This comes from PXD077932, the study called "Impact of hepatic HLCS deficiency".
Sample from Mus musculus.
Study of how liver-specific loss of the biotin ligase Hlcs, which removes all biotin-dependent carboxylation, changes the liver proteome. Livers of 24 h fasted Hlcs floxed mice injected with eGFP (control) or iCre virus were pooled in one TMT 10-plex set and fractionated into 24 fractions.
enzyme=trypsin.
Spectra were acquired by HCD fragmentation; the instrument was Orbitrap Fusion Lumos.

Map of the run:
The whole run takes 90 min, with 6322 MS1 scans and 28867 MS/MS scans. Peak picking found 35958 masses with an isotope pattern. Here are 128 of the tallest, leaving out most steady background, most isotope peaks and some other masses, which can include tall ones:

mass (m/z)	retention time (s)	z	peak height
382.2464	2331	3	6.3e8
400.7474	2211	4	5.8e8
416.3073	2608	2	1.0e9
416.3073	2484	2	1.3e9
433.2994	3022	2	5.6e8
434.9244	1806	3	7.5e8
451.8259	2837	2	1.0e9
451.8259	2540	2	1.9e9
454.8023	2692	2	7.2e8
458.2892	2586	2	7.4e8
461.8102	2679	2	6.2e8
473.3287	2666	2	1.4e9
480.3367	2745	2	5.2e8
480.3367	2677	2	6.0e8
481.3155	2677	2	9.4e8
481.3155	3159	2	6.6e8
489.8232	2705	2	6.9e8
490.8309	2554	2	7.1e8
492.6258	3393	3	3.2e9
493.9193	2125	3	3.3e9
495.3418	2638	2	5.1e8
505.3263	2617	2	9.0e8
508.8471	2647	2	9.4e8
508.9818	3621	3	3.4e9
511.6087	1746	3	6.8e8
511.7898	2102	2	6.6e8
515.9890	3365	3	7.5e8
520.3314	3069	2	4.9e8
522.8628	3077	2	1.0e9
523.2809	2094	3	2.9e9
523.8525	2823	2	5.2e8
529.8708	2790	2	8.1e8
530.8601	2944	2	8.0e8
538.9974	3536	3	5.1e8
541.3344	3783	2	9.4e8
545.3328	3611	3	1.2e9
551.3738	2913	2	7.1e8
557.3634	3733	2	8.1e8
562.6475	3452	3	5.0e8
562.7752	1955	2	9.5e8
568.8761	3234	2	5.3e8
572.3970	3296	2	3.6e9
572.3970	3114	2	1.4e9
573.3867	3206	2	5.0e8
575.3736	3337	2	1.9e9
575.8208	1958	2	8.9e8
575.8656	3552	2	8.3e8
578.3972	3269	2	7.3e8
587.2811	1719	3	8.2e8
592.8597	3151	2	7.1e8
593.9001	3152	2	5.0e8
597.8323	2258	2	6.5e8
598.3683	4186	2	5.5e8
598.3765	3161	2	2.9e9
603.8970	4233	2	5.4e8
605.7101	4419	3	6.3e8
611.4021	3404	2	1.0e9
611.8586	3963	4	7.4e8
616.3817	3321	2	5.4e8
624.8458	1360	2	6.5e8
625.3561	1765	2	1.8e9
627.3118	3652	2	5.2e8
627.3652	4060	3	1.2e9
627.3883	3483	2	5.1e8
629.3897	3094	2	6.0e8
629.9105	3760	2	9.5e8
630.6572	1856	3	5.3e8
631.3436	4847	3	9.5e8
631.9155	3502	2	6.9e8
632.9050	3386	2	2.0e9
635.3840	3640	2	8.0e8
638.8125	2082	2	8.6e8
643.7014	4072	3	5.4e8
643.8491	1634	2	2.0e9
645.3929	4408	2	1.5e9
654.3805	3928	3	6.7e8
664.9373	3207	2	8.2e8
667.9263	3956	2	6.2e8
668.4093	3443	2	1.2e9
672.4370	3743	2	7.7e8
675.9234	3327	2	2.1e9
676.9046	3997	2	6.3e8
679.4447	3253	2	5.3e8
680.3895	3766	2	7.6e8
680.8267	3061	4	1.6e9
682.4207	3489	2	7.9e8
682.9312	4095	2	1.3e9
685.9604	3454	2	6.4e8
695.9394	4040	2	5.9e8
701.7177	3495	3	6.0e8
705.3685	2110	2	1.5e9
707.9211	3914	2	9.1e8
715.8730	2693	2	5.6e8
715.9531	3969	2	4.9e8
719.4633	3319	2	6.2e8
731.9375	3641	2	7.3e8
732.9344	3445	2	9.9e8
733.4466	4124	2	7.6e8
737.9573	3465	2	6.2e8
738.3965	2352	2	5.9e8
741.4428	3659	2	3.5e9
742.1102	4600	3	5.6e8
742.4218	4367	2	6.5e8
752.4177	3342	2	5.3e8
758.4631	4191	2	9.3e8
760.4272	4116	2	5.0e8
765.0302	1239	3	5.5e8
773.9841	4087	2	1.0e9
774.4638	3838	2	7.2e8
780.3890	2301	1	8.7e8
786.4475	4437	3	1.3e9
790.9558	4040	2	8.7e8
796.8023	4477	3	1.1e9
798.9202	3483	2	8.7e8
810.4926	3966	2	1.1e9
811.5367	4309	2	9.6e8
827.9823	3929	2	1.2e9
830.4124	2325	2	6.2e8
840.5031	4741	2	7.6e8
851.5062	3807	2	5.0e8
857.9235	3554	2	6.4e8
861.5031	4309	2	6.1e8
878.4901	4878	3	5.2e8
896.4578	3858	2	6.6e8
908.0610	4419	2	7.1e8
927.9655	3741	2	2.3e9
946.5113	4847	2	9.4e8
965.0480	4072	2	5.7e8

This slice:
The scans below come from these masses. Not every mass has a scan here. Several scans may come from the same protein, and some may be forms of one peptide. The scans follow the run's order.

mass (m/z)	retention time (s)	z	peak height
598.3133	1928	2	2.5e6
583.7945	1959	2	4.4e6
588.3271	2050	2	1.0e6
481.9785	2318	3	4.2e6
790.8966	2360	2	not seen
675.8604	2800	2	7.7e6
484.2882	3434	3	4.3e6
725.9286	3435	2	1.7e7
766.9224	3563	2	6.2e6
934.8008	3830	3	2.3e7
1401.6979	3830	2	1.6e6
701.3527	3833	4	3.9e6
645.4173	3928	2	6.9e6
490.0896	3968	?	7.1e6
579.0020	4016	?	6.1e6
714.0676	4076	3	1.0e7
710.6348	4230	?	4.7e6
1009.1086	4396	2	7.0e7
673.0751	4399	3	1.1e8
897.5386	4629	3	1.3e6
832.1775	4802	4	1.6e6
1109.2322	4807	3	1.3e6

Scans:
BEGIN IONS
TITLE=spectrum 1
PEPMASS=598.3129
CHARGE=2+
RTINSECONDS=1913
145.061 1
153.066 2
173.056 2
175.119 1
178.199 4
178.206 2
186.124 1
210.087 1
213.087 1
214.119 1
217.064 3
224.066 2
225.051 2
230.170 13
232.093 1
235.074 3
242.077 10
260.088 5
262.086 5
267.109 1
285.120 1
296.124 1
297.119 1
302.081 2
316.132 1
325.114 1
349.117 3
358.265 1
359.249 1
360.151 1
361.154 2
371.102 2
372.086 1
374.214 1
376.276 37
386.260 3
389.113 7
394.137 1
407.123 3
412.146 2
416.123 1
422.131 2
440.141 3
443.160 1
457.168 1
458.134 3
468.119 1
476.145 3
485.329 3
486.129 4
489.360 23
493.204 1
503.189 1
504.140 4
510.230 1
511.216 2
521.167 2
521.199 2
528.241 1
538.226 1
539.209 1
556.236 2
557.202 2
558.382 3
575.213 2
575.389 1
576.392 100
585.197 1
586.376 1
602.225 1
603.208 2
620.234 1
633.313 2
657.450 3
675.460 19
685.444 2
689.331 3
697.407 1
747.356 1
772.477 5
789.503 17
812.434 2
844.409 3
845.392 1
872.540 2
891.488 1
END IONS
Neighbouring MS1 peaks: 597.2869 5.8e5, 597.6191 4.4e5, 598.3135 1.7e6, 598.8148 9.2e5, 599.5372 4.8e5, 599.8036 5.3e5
Assigned peaks: y1+ +K[TMT6plex] = 376.276; y2+ +L = 489.360; y3+ +S = 576.392; y4+ +V = 675.460; y5+ +N = 789.503; b2+ +DG = 173.056; b3+ +S = 260.088; b4+ +M[Oxidation] = 407.123; b5+ +N = 521.167; b6+ +V = 620.234; y1-H2O+ = 358.265; y1-NH3+ = 359.249; y3-H2O+ = 558.382; y4-H2O+ = 657.450; y5-NH3+ = 772.477; y6-CH4SO+ = 872.540; b3-H2O+ = 242.077; b4-H2O+ = 389.113; b5-CH4SO+ = 457.168; b5-NH3+ = 504.140; b6-CH4SO+ = 556.236; b6-H2O+ = 602.225; b6-NH3+ = 603.208; a2+ = 145.061; a3+ = 232.093; internal NV-CO = 186.124; internal NV = 214.119; internal SM[Oxidation]-H2O = 217.064; internal SM[Oxidation] = 235.074; internal M[Oxidation]N = 262.086; internal SM[Oxidation]N = 349.117; internal M[Oxidation]NV = 361.154; whole tag = 230.170
Ranking:
#1 DGSM[Oxidation]NVSLK[TMT6plex]: very strong

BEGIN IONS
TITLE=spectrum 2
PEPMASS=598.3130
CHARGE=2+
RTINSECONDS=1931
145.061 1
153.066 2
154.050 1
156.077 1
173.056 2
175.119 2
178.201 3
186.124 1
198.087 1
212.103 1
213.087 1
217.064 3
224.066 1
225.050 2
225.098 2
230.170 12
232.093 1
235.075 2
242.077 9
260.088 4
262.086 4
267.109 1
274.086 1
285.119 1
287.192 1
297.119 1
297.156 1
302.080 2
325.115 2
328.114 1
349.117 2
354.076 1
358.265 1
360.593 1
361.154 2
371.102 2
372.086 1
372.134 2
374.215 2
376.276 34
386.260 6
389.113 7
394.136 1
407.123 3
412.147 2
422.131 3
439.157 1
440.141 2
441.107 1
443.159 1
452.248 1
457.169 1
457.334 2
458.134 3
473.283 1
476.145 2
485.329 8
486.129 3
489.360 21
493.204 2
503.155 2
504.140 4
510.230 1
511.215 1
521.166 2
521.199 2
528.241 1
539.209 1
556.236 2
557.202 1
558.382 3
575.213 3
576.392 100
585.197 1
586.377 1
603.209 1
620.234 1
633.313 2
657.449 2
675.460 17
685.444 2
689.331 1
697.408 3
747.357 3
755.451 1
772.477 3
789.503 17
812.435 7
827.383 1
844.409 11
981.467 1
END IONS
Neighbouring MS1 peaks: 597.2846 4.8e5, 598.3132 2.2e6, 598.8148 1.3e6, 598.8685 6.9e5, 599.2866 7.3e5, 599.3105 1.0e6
The same precursor as scan 1 and at about the same time. Shared peaks include scan 1's b4+, b5+, b6+, y1+, y2+, y3+, y4+ and y5+.
Assigned peaks: y1+ +K[TMT6plex] = 376.276; y2+ +L = 489.360; y3+ +S = 576.392; y4+ +V = 675.460; y5+ +N = 789.503; b2+ +DG = 173.056; b3+ +S = 260.088; b4+ +M[Oxidation] = 407.123; b5+ +N = 521.166; b6+ +V = 620.234; y1-H2O+ = 358.265; y3-H2O+ = 558.382; y4-H2O+ = 657.449; y5-NH3+ = 772.477; b3-H2O+ = 242.077; b4-H2O+ = 389.113; b5-CH4SO+ = 457.169; b5-H2O+ = 503.155; b5-NH3+ = 504.140; b6-CH4SO+ = 556.236; b6-NH3+ = 603.209; a2+ = 145.061; a3+ = 232.093; internal SM[Oxidation]-H2O = 217.064; internal SM[Oxidation] = 235.075; internal M[Oxidation]N = 262.086; internal SM[Oxidation]N = 349.117; internal M[Oxidation]NV = 361.154; whole tag = 230.170
Ranking:
#1 DGSM[Oxidation]NVSLK[TMT6plex]: very strong

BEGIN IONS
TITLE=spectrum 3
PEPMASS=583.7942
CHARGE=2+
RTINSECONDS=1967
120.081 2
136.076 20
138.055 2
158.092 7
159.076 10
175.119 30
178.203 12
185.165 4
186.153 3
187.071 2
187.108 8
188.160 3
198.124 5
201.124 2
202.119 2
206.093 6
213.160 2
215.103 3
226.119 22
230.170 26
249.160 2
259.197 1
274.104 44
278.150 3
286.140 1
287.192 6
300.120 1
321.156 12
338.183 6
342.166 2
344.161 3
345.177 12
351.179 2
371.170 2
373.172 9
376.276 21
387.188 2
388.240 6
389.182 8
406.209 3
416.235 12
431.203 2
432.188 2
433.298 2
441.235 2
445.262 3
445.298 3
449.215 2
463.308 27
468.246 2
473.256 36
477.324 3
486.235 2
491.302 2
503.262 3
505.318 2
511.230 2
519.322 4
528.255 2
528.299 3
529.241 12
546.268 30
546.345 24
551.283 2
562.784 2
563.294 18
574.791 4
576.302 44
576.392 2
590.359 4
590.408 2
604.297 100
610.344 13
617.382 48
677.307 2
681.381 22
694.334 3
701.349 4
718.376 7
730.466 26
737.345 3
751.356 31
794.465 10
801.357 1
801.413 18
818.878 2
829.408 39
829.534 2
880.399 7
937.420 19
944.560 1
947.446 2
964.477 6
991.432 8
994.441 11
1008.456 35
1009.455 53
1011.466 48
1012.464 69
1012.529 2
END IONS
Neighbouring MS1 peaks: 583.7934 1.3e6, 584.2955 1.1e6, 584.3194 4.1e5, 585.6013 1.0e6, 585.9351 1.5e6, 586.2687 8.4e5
Assigned peaks: y1+ +R = 175.119; y2+ +Y = 338.183; y4+ +PQ = 563.294; y5+ +M = 694.334; y6+ +G = 751.356; y7+ +E = 880.399; b1+ +[TMT6plex]-G = 287.192; b2+ +E = 416.235; b3+ +G = 473.256; b4+ +M = 604.297; b5+ +P = 701.349; b6+ +Q = 829.408; y1-NH3+ = 158.092; y2-NH3+ = 321.156; y3-NH3+ = 449.215; y4-NH3+ = 546.268; y5-NH3+ = 677.307; y7-NH3++ = 432.188; a1+ = 259.197; a2+ = 388.240; a3+ = 445.262; a4+ = 576.302; a6+ = 801.413; parent-H2O++ = 574.791; internal PQY = 389.182; immonium Y = 136.076; whole tag = 230.170
Ranking:
#1 [TMT6plex]-GEGMPQYR: very strong

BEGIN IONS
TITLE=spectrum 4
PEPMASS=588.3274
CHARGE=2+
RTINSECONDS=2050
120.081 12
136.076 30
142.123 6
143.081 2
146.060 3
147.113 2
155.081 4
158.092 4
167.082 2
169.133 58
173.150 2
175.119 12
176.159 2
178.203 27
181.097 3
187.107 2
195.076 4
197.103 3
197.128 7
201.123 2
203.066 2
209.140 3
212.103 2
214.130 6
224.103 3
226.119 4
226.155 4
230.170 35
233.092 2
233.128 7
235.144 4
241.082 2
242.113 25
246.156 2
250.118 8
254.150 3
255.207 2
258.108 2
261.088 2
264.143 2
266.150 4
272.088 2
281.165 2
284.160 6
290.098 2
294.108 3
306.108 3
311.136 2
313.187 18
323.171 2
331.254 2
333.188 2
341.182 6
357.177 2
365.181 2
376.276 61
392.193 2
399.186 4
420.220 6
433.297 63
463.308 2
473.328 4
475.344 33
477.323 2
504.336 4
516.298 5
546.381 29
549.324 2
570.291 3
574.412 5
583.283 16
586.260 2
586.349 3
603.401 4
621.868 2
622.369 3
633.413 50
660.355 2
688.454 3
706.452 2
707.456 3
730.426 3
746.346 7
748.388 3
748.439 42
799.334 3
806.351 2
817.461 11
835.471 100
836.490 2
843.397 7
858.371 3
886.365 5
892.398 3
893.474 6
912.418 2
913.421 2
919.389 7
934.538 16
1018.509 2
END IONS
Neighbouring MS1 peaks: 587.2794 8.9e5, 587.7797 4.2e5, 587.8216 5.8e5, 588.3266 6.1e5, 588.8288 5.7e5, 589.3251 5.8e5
Assigned peaks: y1+ +K[TMT6plex] = 376.276; y2+ +G = 433.297; y3+ +L = 546.381; y4+ +S = 633.413; y5+ +D = 748.439; y6+ +S = 835.471; y7+ +V = 934.538; y8++ +P = 516.298; b3+ +SGP = 242.113; b4+ +V = 341.182; y5-H2O+ = 730.426; y6-H2O+ = 817.461; b3-H2O+ = 224.103; b4-H2O+ = 323.171; a4+ = 313.187; internal GP = 155.081; internal PV-CO = 169.133; internal VS = 187.107; internal PV = 197.128; internal SL = 201.123; internal SD = 203.066; internal GPV = 254.150; internal PVS-H2O = 266.150; internal SDS-H2O = 272.088; internal PVS = 284.160; internal SDS = 290.098; internal PVSD = 399.186; whole tag = 230.170
Ranking:
#1 SGPVSDSLGK[TMT6plex]: very strong

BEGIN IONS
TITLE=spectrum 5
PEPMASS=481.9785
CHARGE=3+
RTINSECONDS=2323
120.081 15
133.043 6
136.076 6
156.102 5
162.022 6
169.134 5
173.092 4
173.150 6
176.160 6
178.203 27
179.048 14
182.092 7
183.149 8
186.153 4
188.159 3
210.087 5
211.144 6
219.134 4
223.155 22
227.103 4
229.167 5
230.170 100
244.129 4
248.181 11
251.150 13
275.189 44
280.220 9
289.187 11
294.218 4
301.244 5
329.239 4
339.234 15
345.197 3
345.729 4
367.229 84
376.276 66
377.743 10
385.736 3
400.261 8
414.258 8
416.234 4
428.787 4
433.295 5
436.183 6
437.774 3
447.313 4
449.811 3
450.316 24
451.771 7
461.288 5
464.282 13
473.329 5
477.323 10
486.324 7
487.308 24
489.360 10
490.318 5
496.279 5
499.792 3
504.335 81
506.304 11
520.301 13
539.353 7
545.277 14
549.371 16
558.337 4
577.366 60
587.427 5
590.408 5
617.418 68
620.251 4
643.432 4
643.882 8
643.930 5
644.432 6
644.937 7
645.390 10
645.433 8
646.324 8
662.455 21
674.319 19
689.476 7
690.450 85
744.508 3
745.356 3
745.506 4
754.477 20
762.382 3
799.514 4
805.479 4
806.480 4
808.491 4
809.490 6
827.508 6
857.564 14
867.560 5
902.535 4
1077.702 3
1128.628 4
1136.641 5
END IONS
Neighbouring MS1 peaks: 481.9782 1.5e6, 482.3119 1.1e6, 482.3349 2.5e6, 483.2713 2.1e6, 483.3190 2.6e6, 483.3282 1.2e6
Assigned peaks: y1+ +K[TMT6plex] = 376.276; y2+ +Q = 504.335; y3+ +I = 617.418; y4+ +H = 754.477; y4++ = 377.743; y5+ +L = 867.560; y7+ +PL = 1077.702; y7++ = 539.353; b1+ +[TMT6plex]-H = 367.229; b2+ +P = 464.282; b3+ +L = 577.366; b3++ = 289.187; b4+ +L = 690.450; b4++ = 345.729; b5+ +H = 827.508; b5++ = 414.258; y2-H2O+ = 486.324; y2-NH3+ = 487.308; a1+ = 339.234; a3+ = 549.371; a4+ = 662.455; a5+ = 799.514; internal PL-CO = 183.149; internal PL = 211.144; internal LH-CO = 223.155; internal LH = 251.150; internal PLLH = 461.288; whole tag = 230.170
Ranking:
#1 [TMT6plex]-HPLLHIQK[TMT6plex]: very strong

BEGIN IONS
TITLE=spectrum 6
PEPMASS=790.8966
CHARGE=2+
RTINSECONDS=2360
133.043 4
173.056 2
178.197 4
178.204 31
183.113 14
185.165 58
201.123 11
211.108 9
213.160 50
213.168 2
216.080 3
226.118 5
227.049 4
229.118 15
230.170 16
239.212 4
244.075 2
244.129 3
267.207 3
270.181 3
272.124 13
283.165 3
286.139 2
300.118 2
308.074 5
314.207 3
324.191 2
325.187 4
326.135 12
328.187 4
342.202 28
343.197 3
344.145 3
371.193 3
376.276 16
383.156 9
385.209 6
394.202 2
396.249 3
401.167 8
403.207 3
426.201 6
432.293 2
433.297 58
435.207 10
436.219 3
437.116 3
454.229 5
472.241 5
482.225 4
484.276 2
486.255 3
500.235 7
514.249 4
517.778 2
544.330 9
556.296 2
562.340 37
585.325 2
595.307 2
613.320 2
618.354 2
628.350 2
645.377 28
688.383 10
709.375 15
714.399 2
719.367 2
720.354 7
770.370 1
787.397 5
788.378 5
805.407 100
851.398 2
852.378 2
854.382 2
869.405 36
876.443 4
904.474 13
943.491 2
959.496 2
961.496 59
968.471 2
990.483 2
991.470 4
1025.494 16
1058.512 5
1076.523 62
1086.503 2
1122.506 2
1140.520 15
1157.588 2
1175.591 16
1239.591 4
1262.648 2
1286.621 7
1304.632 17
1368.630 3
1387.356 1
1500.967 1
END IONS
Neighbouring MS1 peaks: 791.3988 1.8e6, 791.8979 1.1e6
Assigned peaks: no ion series assigned
Ranking: no confident match

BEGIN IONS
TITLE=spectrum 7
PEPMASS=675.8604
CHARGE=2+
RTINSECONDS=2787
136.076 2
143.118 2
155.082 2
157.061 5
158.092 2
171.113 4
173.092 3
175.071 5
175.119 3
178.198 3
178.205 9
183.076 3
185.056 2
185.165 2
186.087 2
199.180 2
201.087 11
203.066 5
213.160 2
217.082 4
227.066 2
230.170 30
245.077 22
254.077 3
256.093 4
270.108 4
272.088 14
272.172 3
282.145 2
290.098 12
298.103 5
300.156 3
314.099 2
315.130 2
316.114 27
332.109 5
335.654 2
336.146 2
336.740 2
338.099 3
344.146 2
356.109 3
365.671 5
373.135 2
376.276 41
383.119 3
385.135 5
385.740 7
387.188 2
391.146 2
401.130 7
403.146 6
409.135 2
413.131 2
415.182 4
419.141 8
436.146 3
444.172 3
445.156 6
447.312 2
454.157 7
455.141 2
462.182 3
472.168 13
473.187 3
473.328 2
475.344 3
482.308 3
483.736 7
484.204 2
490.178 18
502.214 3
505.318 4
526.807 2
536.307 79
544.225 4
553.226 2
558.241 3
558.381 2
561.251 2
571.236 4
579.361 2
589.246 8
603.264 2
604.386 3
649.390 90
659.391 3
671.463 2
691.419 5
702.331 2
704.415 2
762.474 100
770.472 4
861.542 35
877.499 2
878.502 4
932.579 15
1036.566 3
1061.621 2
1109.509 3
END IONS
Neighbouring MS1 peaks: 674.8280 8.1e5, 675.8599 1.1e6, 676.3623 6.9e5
Assigned peaks: y1+ +K[TMT6plex] = 376.276; y2+ +C[Carbamidomethyl] = 536.307; y3+ +L = 649.390; y4+ +I = 762.474; y5+ +V = 861.542; y6+ +A = 932.579; y7+ +E = 1061.621; b2+ +SS = 175.071; b3+ +D = 290.098; b4+ +E = 419.141; b5+ +A = 490.178; b6+ +V = 589.246; b7+ +I = 702.331; b2-H2O+ = 157.061; b3-H2O+ = 272.088; b4-H2O+ = 401.130; b5-H2O+ = 472.168; b6-H2O+ = 571.236; a4+ = 391.146; a5+ = 462.182; a6+ = 561.251; internal AV-CO = 143.118; internal AV = 171.113; internal EA-CO = 173.092; internal EA-H2O = 183.076; internal SD-H2O = 185.056; internal VI-CO = 185.165; internal EA = 201.087; internal SD = 203.066; internal VI = 213.160; internal DE-CO = 217.082; internal DE-H2O = 227.066; internal DE = 245.077; internal EAV-H2O = 282.145; internal DEA-H2O = 298.103; internal EAV = 300.156; internal SDE-H2O = 314.099; internal DEA = 316.114; internal SDE = 332.109; internal SDEA = 403.146; internal DEAV = 415.182; whole tag = 230.170
Ranking:
#1 SSDEAVILC[Carbamidomethyl]K[TMT6plex]: very strong

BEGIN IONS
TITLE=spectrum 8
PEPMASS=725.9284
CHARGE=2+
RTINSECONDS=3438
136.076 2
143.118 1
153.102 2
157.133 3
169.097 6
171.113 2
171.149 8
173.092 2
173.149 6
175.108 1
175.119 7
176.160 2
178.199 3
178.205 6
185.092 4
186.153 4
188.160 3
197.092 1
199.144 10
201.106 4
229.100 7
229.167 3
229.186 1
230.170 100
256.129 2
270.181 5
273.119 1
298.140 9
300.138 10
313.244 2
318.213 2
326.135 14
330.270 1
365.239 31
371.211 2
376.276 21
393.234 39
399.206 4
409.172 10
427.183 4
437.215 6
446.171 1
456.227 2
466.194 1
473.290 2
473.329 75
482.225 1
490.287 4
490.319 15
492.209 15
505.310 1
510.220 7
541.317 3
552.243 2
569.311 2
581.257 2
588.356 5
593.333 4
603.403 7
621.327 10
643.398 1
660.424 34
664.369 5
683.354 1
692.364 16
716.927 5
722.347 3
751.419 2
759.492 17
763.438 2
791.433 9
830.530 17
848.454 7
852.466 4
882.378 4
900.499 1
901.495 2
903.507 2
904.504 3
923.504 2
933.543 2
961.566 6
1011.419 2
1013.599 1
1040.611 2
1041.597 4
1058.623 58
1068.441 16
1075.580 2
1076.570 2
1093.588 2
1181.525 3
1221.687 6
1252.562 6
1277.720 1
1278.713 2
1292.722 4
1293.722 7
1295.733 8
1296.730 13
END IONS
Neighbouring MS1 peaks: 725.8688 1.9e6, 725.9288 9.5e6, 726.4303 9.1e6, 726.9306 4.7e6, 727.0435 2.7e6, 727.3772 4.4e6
Assigned peaks: y1+ +K[TMT6plex] = 376.276; y2+ +N = 490.319; y3+ +L = 603.403; y4+ +G = 660.424; y5+ +V = 759.492; y6+ +A = 830.530; y7+ +M = 961.566; y8+ +P = 1058.623; b1+ +[TMT6plex]-Y = 393.234; b2+ +P = 490.287; b3+ +M = 621.327; b4+ +A = 692.364; b5+ +V = 791.433; b6+ +G = 848.454; b8+ +LN = 1075.580; y2-NH3+ = 473.290; y4-NH3+ = 643.398; y8-NH3+ = 1041.597; a1+ = 365.239; a3+ = 593.333; a4+ = 664.369; a5+ = 763.438; parent-H2O++ = 716.927; internal VGL = 270.181; internal PMA = 300.138; internal PMAV = 399.206; internal PMAVG = 456.227; internal PMAVGL = 569.311; immonium Y = 136.076; whole tag = 230.170
Ranking:
#1 [TMT6plex]-YPMAVGLNK[TMT6plex]: very strong

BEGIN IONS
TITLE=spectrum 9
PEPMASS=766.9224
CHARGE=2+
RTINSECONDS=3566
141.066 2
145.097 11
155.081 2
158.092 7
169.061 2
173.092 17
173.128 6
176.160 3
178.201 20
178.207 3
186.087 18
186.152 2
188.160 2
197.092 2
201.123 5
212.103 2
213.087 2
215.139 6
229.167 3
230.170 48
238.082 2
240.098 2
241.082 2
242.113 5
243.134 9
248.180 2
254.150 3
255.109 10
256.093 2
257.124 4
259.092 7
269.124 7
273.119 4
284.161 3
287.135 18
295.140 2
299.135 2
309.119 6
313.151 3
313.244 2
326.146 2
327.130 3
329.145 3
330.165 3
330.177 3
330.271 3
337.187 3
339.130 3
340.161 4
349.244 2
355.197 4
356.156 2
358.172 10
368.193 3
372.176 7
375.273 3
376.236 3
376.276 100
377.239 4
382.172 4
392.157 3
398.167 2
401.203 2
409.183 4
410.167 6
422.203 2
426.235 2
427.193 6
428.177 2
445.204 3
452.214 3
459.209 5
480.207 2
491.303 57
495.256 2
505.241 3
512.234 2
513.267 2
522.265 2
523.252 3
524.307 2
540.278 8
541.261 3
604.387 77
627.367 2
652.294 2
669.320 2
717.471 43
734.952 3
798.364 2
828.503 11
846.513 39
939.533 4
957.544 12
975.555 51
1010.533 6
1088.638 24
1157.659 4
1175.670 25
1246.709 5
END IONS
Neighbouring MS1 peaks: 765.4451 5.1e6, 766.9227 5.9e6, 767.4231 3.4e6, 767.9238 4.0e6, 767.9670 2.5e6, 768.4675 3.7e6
Assigned peaks: y1+ +K[TMT6plex] = 376.276; y2+ +D = 491.303; y3+ +I = 604.387; y4+ +I = 717.471; y5+ +E = 846.513; y6+ +E = 975.555; y7+ +L = 1088.638; y8+ +S = 1175.670; y9+ +A = 1246.709; b2+ +TA = 173.092; b3+ +N = 287.135; b4+ +A = 358.172; b5+ +S = 445.204; y5-H2O+ = 828.503; y6-H2O+ = 957.544; y8-H2O+ = 1157.659; b2-H2O+ = 155.081; b3-H2O+ = 269.124; b4-H2O+ = 340.161; b5-H2O+ = 427.193; b5-NH3+ = 428.177; b6-H2O+ = 540.278; b6-NH3+ = 541.261; b7-H2O+ = 669.320; b8-H2O+ = 798.364; a2+ = 145.097; a4+ = 330.177; internal AN-CO = 158.092; internal SL-CO = 173.128; internal AN = 186.087; internal SL = 201.123; internal LE-CO = 215.139; internal EE-H2O = 241.082; internal LE = 243.134; internal NAS-H2O = 255.109; internal ANA = 257.124; internal EE = 259.092; internal NAS = 273.119; internal SLE = 330.165; internal LEE = 372.176; internal ASLE = 401.203; internal SLEE = 459.209; whole tag = 230.170
Ranking:
#1 TANASLEEIIDK[TMT6plex]: very strong

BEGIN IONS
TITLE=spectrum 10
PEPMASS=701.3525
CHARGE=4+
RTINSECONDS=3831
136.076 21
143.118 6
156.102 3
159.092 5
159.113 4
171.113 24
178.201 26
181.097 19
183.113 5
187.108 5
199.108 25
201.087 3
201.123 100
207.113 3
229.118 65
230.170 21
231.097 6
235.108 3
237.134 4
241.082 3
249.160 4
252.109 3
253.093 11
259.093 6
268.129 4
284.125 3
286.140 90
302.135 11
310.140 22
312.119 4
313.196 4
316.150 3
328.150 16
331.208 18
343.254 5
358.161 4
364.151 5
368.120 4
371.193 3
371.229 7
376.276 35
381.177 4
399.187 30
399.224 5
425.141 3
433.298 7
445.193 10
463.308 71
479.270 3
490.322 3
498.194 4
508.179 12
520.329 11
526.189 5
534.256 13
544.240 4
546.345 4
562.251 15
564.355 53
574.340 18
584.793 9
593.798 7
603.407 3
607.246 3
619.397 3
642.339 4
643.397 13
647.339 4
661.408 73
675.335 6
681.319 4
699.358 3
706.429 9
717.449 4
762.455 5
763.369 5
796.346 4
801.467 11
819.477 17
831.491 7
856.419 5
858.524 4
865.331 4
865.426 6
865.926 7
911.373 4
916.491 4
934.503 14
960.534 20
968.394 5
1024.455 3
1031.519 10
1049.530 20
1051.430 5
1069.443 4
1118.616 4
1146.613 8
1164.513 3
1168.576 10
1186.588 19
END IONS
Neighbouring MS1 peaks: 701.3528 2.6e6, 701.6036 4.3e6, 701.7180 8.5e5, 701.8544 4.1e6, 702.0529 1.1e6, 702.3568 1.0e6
Assigned peaks: y1+ +K[TMT6plex] = 376.276; y2+ +S = 463.308; y3+ +T = 564.355; y4+ +P = 661.408; y4++ = 331.208; y5+ +T = 762.455; y6+ +G = 819.477; y7+ +D = 934.503; y8+ +D = 1049.530; y9+ +H = 1186.588; y9++ = 593.798; y14++ = 865.426; b2+ +DL = 229.118; b3+ +G = 286.140; b4+ +L = 399.224; y3-H2O+ = 546.345; y4-H2O+ = 643.397; y6-H2O+ = 801.467; y7-H2O+ = 916.491; y8-H2O+ = 1031.519; y9-H2O+ = 1168.576; y9-H2O++ = 584.793; y12-H2O++ = 763.369; y14-H2O++ = 856.419; b3-H2O+ = 268.129; a2+ = 201.123; a4+ = 371.229; internal LG-CO = 143.118; internal SV-CO = 159.113; internal LG = 171.113; internal PT-H2O = 181.097; internal SV = 187.108; internal PT = 199.108; internal EA = 201.087; internal AY-CO = 207.113; internal TE = 231.097; internal AY = 235.108; internal VH = 237.134; internal EE-H2O = 241.082; internal HD = 253.093; internal EE = 259.093; internal TEA-H2O = 284.125; internal TEA = 302.135; internal PTE-H2O = 310.140; internal SVE = 316.150; internal PTE = 328.150; internal VEE = 358.161; internal EAY = 364.151; internal HDD = 368.120; internal PTEA = 399.187; internal HDDG = 425.141; internal SVEE = 445.193; internal PTEAY = 562.251; internal PTEAYI = 675.335; immonium Y = 136.076; whole tag = 230.170; y14++ isotope = 865.926
Ranking:
#1 DLGLPTEAYISVEEVHDDGTPTSK[TMT6plex]: very strong

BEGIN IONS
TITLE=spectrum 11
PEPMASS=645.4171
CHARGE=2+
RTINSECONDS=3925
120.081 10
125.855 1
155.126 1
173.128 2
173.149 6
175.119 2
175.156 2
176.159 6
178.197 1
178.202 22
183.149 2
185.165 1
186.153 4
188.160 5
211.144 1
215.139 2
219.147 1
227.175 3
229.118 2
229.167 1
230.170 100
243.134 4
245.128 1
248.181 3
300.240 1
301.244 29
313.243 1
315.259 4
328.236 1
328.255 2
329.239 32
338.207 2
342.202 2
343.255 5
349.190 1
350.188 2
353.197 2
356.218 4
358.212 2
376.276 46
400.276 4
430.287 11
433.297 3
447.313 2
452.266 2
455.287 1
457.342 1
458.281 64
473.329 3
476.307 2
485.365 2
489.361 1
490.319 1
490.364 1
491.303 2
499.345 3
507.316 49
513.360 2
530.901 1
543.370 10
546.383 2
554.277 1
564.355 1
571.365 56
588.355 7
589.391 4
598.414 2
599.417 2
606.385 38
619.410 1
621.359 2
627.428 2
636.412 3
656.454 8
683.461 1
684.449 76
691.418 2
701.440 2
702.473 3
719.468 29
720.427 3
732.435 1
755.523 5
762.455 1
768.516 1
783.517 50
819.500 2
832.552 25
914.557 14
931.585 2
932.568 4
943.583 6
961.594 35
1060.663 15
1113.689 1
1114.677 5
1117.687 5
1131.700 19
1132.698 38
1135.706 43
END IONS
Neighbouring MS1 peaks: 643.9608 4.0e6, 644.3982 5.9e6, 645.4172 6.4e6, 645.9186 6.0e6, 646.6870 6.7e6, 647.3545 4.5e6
Assigned peaks: y1+ +K[TMT6plex] = 376.276; y2+ +M = 507.316; y3+ +V = 606.385; y4+ +L = 719.468; y5+ +L = 832.552; y6+ +E = 961.594; b1+ +[TMT6plex]-V = 329.239; b2+ +E = 458.281; b3+ +L = 571.365; b4+ +L = 684.449; b5+ +V = 783.517; b6+ +M = 914.557; y6-H2O+ = 943.583; a1+ = 301.244; a2+ = 430.287; a3+ = 543.370; a4+ = 656.454; a5+ = 755.523; parent-H2O++ = 636.412; internal EL-CO = 215.139; internal LL = 227.175; internal EL = 243.134; internal ELL-H2O = 338.207; internal ELL = 356.218; internal ELLV = 455.287; whole tag = 230.170
Ranking:
#1 [TMT6plex]-VELLVMK[TMT6plex]: very strong

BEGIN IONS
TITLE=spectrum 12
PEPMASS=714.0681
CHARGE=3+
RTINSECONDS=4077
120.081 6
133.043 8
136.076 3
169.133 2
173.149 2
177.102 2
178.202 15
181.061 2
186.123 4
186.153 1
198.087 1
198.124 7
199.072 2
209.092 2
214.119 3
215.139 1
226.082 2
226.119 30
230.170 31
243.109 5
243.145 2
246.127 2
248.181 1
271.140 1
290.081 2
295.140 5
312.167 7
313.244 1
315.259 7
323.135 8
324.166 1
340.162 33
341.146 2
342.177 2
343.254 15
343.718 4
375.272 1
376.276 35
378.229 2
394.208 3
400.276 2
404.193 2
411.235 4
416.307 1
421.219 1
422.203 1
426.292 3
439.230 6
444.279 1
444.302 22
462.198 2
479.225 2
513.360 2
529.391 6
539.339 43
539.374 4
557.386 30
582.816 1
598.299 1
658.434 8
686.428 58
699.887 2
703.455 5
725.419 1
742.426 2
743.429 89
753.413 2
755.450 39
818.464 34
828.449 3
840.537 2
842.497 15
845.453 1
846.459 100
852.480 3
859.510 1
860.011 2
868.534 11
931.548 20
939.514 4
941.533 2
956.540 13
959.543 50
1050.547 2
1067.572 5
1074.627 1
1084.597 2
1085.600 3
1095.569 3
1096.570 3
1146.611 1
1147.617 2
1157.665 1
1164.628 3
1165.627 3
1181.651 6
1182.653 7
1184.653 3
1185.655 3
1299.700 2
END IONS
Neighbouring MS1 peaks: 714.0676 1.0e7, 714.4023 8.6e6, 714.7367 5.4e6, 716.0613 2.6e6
Assigned peaks: y1+ +K[TMT6plex] = 376.276; y2+ +Y = 539.339; y4+ +GF = 743.429; y5+ +V = 842.497; y6+ +N = 956.540; y7+ +Q = 1084.597; y8+ +P = 1181.651; b1+ +[TMT6plex]-I = 343.254; b2+ +T = 444.302; b3+ +L = 557.386; b4+ +E = 686.428; b5+ +C[Carbamidomethyl] = 846.459; b6+ +L = 959.543; b8+ +PQ = 1184.653; y4-H2O+ = 725.419; y6-NH3+ = 939.514; y7-NH3+ = 1067.572; y8-NH3+ = 1164.628; y8-NH3++ = 582.816; b2-H2O+ = 426.292; b3-H2O+ = 539.374; b5-H2O+ = 828.449; b6-H2O+ = 941.533; a1+ = 315.259; a2+ = 416.307; a3+ = 529.391; a4+ = 658.434; a5+ = 818.464; a6+ = 931.548; internal NV-CO = 186.123; internal PQ-CO = 198.124; internal NV = 214.119; internal TL = 215.139; internal PQ = 226.119; internal QN = 243.109; internal NVG = 271.140; internal EC[Carbamidomethyl] = 290.081; internal PQN = 340.162; internal QNV = 342.177; internal PQNV = 439.230; immonium F = 120.081; immonium C(cam) = 133.043; immonium Y = 136.076; whole tag = 230.170; y7+ isotope = 1085.600; y8-NH3+ isotope = 1165.627; y8+ isotope = 1182.653; b8+ isotope = 1185.655
Ranking:
#1 [TMT6plex]-ITLEC[Carbamidomethyl]LPQNVGFYK[TMT6plex]: very strong

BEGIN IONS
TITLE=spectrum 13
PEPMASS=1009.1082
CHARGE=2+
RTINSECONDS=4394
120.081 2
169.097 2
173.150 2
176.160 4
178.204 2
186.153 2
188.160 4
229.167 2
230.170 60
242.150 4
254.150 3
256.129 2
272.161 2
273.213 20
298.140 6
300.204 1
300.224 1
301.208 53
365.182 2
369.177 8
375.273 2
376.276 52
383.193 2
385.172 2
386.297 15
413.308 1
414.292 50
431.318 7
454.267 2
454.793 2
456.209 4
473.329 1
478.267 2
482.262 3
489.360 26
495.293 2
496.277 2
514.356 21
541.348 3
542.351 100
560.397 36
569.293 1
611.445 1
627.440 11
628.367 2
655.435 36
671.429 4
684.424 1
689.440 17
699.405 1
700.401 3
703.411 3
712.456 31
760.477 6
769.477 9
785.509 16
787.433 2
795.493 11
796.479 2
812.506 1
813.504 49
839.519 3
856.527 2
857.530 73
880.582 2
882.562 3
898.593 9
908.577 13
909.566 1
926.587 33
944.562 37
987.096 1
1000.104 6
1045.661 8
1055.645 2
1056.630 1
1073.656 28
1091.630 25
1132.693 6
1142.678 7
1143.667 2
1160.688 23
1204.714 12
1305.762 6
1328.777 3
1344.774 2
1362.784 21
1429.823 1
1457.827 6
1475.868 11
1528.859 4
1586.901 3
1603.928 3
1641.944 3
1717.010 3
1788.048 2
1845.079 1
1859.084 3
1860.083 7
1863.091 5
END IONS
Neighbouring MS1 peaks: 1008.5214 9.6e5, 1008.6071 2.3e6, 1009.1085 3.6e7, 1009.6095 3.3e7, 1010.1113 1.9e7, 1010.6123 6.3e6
Assigned peaks: y1+ +K[TMT6plex] = 376.276; y2+ +L = 489.360; y3+ +A = 560.397; y4+ +E = 689.440; y5+ +A = 760.477; y6+ +P = 857.530; y7+ +S = 944.562; y8+ +F = 1091.630; y9+ +L = 1204.714; y10+ +T = 1305.762; y11+ +G = 1362.784; y12+ +L = 1475.868; y13+ +Q = 1603.928; y14+ +L = 1717.010; b1+ +[TMT6plex]-A = 301.208; b2+ +L = 414.292; b3+ +Q = 542.351; b4+ +L = 655.435; b5+ +G = 712.456; b6+ +T = 813.504; b7+ +L = 926.587; b8+ +F = 1073.656; b9+ +S = 1160.688; b11+ +PA = 1328.777; b12+ +E = 1457.827; b13+ +A = 1528.859; b14+ +L = 1641.944; y4-H2O+ = 671.429; y6-H2O+ = 839.519; y11-H2O+ = 1344.774; y13-NH3+ = 1586.901; b6-H2O+ = 795.493; b6-NH3+ = 796.479; b7-H2O+ = 908.577; b7-NH3+ = 909.566; b8-H2O+ = 1055.645; b8-NH3+ = 1056.630; b9-H2O+ = 1142.678; b9-NH3+ = 1143.667; a1+ = 273.213; a2+ = 386.297; a3+ = 514.356; a4+ = 627.440; a6+ = 785.509; a7+ = 898.593; a8+ = 1045.661; a9+ = 1132.693; a12+ = 1429.823; parent-H2O++ = 1000.104; internal PA = 169.097; internal LQ = 242.150; internal LGT-H2O = 254.150; internal SPA = 256.129; internal LGT = 272.161; internal PAE = 298.140; internal PAEA = 369.177; internal SPAE = 385.172; internal PAEAL = 482.262; immonium F = 120.081; whole tag = 230.170
Ranking:
#1 [TMT6plex]-ALQLGTLFSPAEALK[TMT6plex]: very strong

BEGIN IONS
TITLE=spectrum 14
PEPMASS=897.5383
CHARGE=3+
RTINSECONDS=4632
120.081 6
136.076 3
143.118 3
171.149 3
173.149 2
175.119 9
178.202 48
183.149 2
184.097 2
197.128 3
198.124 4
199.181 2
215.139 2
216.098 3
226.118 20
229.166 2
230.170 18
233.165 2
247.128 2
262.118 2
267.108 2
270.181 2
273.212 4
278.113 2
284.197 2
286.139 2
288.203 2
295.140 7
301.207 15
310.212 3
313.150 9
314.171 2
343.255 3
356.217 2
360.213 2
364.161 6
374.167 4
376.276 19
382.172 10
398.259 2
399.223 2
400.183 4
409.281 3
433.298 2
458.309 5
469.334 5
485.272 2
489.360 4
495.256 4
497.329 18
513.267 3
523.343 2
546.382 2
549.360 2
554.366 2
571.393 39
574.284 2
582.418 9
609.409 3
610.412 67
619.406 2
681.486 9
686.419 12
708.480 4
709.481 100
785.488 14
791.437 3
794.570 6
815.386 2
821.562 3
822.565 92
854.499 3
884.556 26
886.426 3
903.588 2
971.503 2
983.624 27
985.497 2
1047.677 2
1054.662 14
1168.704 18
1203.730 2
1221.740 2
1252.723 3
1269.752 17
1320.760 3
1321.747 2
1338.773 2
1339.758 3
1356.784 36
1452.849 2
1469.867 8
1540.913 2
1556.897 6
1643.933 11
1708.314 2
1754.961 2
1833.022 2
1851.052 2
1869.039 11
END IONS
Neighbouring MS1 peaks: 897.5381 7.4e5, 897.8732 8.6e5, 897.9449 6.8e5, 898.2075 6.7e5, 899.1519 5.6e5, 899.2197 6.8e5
Assigned peaks: y1+ +R = 175.119; y2+ +I = 288.203; y4+ +GL = 458.309; y5+ +L = 571.393; y6+ +D = 686.419; y7+ +V = 785.488; y8+ +V = 884.556; y9+ +V = 983.624; y10+ +A = 1054.662; y11+ +N = 1168.704; y12+ +T = 1269.752; y13+ +S = 1356.784; y14+ +L = 1469.867; y15+ +S = 1556.897; y16+ +S = 1643.933; y18+ +PQ = 1869.039; b1+ +[TMT6plex]-A = 301.207; b2+ +P = 398.259; b3+ +V = 497.329; b4+ +I = 610.412; b5+ +V = 709.481; b6+ +I = 822.565; b8+ +PQ = 1047.677; b10+ +SS = 1221.740; y5-NH3+ = 554.366; y12-NH3+ = 1252.723; y13-H2O+ = 1338.773; y13-NH3+ = 1339.758; y14-NH3+ = 1452.849; y17-NH3+ = 1754.961; b10-H2O+ = 1203.730; a1+ = 273.212; a3+ = 469.334; a4+ = 582.418; a5+ = 681.486; a6+ = 794.570; internal PV = 197.128; internal PQ-CO = 198.124; internal QS = 216.098; internal PQ = 226.118; internal AVV = 270.181; internal LGL = 284.197; internal DLG = 286.139; internal PQS-H2O = 295.140; internal PVI = 310.212; internal PQS = 313.150; internal VVD = 314.171; internal STNA = 374.167; internal DLGL = 399.223; internal PQSS = 400.183; internal PVIV = 409.281; internal PQSSL = 513.267; whole tag = 230.170
Ranking:
#1 [TMT6plex]-APVIVIPQSSLSTNAVVVDLGLIR: very strong

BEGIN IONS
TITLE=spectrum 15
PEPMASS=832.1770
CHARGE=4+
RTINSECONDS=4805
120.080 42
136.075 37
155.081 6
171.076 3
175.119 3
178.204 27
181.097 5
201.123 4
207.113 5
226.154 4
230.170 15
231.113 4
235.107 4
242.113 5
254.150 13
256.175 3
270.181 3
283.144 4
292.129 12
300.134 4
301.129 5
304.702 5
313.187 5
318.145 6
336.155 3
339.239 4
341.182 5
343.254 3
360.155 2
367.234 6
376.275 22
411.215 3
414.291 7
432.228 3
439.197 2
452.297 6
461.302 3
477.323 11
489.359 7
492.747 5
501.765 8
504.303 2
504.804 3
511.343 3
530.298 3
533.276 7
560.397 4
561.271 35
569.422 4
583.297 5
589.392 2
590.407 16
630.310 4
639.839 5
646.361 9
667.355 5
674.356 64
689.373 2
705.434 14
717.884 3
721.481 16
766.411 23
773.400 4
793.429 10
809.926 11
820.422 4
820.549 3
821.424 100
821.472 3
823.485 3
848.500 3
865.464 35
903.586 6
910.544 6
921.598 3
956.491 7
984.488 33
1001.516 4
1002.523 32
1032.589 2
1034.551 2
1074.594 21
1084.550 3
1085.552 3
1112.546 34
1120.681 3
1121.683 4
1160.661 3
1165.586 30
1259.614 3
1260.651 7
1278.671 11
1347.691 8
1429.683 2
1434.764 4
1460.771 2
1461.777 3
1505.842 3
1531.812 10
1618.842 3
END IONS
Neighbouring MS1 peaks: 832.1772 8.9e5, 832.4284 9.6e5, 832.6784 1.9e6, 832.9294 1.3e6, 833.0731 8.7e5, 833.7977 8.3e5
Assigned peaks: y1+ +K[TMT6plex] = 376.275; y2+ +T = 477.323; y3+ +L = 590.407; y4+ +D = 705.434; y5+ +C[Carbamidomethyl] = 865.464; y6+ +H = 1002.523; y6++ = 501.765; y7+ +Y = 1165.586; y7++ = 583.297; y8+ +I = 1278.671; y8++ = 639.839; y9++ +V = 689.373; y10+ +G = 1434.764; y10++ = 717.884; y11+ +P = 1531.812; y11++ = 766.411; y12+ +S = 1618.842; y12++ = 809.926; b2+ +[TMT6plex]-DS = 432.228; b3+ +E = 561.271; b4+ +I = 674.356; b5+ +F = 821.424; b6+ +Y = 984.488; b7+ +Q = 1112.546; b8+ +F = 1259.614; y8-H2O+ = 1260.651; b10-H2O+ = 1429.683; a3+ = 533.276; a4+ = 646.361; a5+ = 793.429; a6+ = 956.491; a7+ = 1084.550; internal PG = 155.081; internal LS = 201.123; internal SF-CO = 207.113; internal SF = 235.107; internal SPG = 242.113; internal PGV = 254.150; internal GVI = 270.181; internal YQ = 292.129; internal YH = 301.129; internal FTS-H2O = 318.145; internal FTS = 336.155; internal SPGV = 341.182; internal PGVI = 367.234; internal FYQ = 439.197; internal PGVIY = 530.298; internal PGVIYH = 667.355; immonium F = 120.080; immonium Y = 136.075; whole tag = 230.170; a7+ isotope = 1085.552
Ranking:
#1 [TMT6plex]-DSEIFYQFTSFLSPGVIYHC[Carbamidomethyl]DLTK[TMT6plex]: very strong
Likely also present: [TMT6plex]-LAPPLVTLLSGEPEVQYVALR, charge 3, m/z 832.16; its peaks: y1+ = 175.119; b2+ = 414.291; b3+ = 511.343; b5+ = 721.481; b6+ = 820.549; y7+ = 848.500; b7+ = 921.598; y9+ = 1074.594; y12+ = 1347.691; y13+ = 1460.771

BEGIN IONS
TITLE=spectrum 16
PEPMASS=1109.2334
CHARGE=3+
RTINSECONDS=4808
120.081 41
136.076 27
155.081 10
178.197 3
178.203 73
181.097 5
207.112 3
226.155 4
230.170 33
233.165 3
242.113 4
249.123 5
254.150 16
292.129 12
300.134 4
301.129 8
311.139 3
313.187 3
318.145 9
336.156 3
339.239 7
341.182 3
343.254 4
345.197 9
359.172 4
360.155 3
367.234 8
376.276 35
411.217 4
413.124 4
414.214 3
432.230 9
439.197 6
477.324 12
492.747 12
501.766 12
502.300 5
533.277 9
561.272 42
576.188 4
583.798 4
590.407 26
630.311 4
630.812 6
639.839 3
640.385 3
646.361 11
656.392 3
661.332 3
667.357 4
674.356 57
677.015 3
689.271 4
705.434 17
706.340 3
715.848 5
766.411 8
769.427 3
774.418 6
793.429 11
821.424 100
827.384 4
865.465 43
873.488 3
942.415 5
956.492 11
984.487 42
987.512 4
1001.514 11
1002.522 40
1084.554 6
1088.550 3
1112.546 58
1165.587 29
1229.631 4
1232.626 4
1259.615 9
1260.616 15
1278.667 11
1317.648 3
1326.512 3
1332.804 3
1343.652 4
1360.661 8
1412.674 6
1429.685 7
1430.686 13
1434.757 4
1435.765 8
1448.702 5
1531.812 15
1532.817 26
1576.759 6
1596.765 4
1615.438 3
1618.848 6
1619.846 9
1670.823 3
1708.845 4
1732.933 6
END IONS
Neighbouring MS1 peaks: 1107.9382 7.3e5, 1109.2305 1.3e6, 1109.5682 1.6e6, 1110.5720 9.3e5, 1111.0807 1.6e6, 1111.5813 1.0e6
The same neutral mass as scan 15, at another charge and at about the same time. The peaks in common include scan 15's y6++, y7+, y8+, y8++, y10+, y11+, y11++ and y12+.
Assigned peaks: y1+ +K[TMT6plex] = 376.276; y2+ +T = 477.324; y3+ +L = 590.407; y4+ +D = 705.434; y5+ +C[Carbamidomethyl] = 865.465; y6+ +H = 1002.522; y6++ = 501.766; y7+ +Y = 1165.587; y8+ +I = 1278.667; y8++ = 639.839; y10+ +GV = 1434.757; y11+ +P = 1531.812; y11++ = 766.411; y12+ +S = 1618.848; b1+ +[TMT6plex]-D = 345.197; b2+ +S = 432.230; b3+ +E = 561.272; b4+ +I = 674.356; b5+ +F = 821.424; b6+ +Y = 984.487; b7+ +Q = 1112.546; b8+ +F = 1259.615; b9+ +T = 1360.661; b2-H2O+ = 414.214; b10-H2O+ = 1429.685; b11-H2O+ = 1576.759; a3+ = 533.277; a4+ = 646.361; a5+ = 793.429; a6+ = 956.492; a7+ = 1084.554; internal PG = 155.081; internal SPG = 242.113; internal FT = 249.123; internal PGV = 254.150; internal YQ = 292.129; internal YH = 301.129; internal FY = 311.139; internal FTS-H2O = 318.145; internal FTS = 336.156; internal SPGV = 341.182; internal PGVI = 367.234; internal HC[Carbamidomethyl]D = 413.124; internal FYQ = 439.197; internal YHC[Carbamidomethyl]D = 576.188; internal PGVIYH = 667.357; immonium F = 120.081; immonium Y = 136.076; whole tag = 230.170; b10-H2O+ isotope = 1430.686; y11+ isotope = 1532.817; y12+ isotope = 1619.846
Ranking:
#1 [TMT6plex]-DSEIFYQFTSFLSPGVIYHC[Carbamidomethyl]DLTK[TMT6plex]: very strong

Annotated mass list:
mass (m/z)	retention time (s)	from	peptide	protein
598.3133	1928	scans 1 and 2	DGSM[Oxidation]NVSLK[TMT6plex]	Vps13c
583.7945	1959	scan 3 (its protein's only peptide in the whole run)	[TMT6plex]-GEGMPQYR	Dnaja2 (rests on one peptide)
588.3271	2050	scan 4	SGPVSDSLGK[TMT6plex]	Dido1
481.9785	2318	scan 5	[TMT6plex]-HPLLHIQK[TMT6plex]	Erp44
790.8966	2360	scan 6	no label	-
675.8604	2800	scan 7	SSDEAVILC[Carbamidomethyl]K[TMT6plex]	Psmd13
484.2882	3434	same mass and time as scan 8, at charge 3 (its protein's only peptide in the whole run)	[TMT6plex]-YPMAVGLNK[TMT6plex]	Rpl36 (rests on one peptide)
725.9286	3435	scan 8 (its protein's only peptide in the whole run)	[TMT6plex]-YPMAVGLNK[TMT6plex]	Rpl36 (rests on one peptide)
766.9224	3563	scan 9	TANASLEEIIDK[TMT6plex]	Vps13c
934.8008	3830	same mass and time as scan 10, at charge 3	DLGLPTEAYISVEEVHDDGTPTSK[TMT6plex]	Psmd7
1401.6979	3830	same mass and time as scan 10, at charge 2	DLGLPTEAYISVEEVHDDGTPTSK[TMT6plex]	Psmd7
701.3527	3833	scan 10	DLGLPTEAYISVEEVHDDGTPTSK[TMT6plex]	Psmd7
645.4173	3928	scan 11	[TMT6plex]-VELLVMK[TMT6plex]	Psmd13
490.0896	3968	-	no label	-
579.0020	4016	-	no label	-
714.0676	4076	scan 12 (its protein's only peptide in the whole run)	[TMT6plex]-ITLEC[Carbamidomethyl]LPQNVGFYK[TMT6plex]	Gnpnat1 (rests on one peptide)
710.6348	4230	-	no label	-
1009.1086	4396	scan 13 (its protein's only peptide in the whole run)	[TMT6plex]-ALQLGTLFSPAEALK[TMT6plex]	Eci1 (rests on one peptide)
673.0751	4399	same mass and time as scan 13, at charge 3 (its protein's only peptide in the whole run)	[TMT6plex]-ALQLGTLFSPAEALK[TMT6plex]	Eci1 (rests on one peptide)
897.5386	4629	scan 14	[TMT6plex]-APVIVIPQSSLSTNAVVVDLGLIR	Vps13c
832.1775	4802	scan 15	[TMT6plex]-DSEIFYQFTSFLSPGVIYHC[Carbamidomethyl]DLTK[TMT6plex]	Prep
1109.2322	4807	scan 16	[TMT6plex]-DSEIFYQFTSFLSPGVIYHC[Carbamidomethyl]DLTK[TMT6plex]	Prep

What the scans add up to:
- Scans 1, 2, 9 and 14: 3 peptides of Intermembrane lipid transfer protein VPS13C (Vps13c, Q8BX70). These scans cover residues 732-743, 1245-1268 and 1981-1989 of its 3748 residues.
- Scans 7 and 11: 2 peptides of 26S proteasome non-ATPase regulatory subunit 13 (Psmd13, Q9WVJ2). These scans cover residues 106-115 and 307-313 of its 376 residues.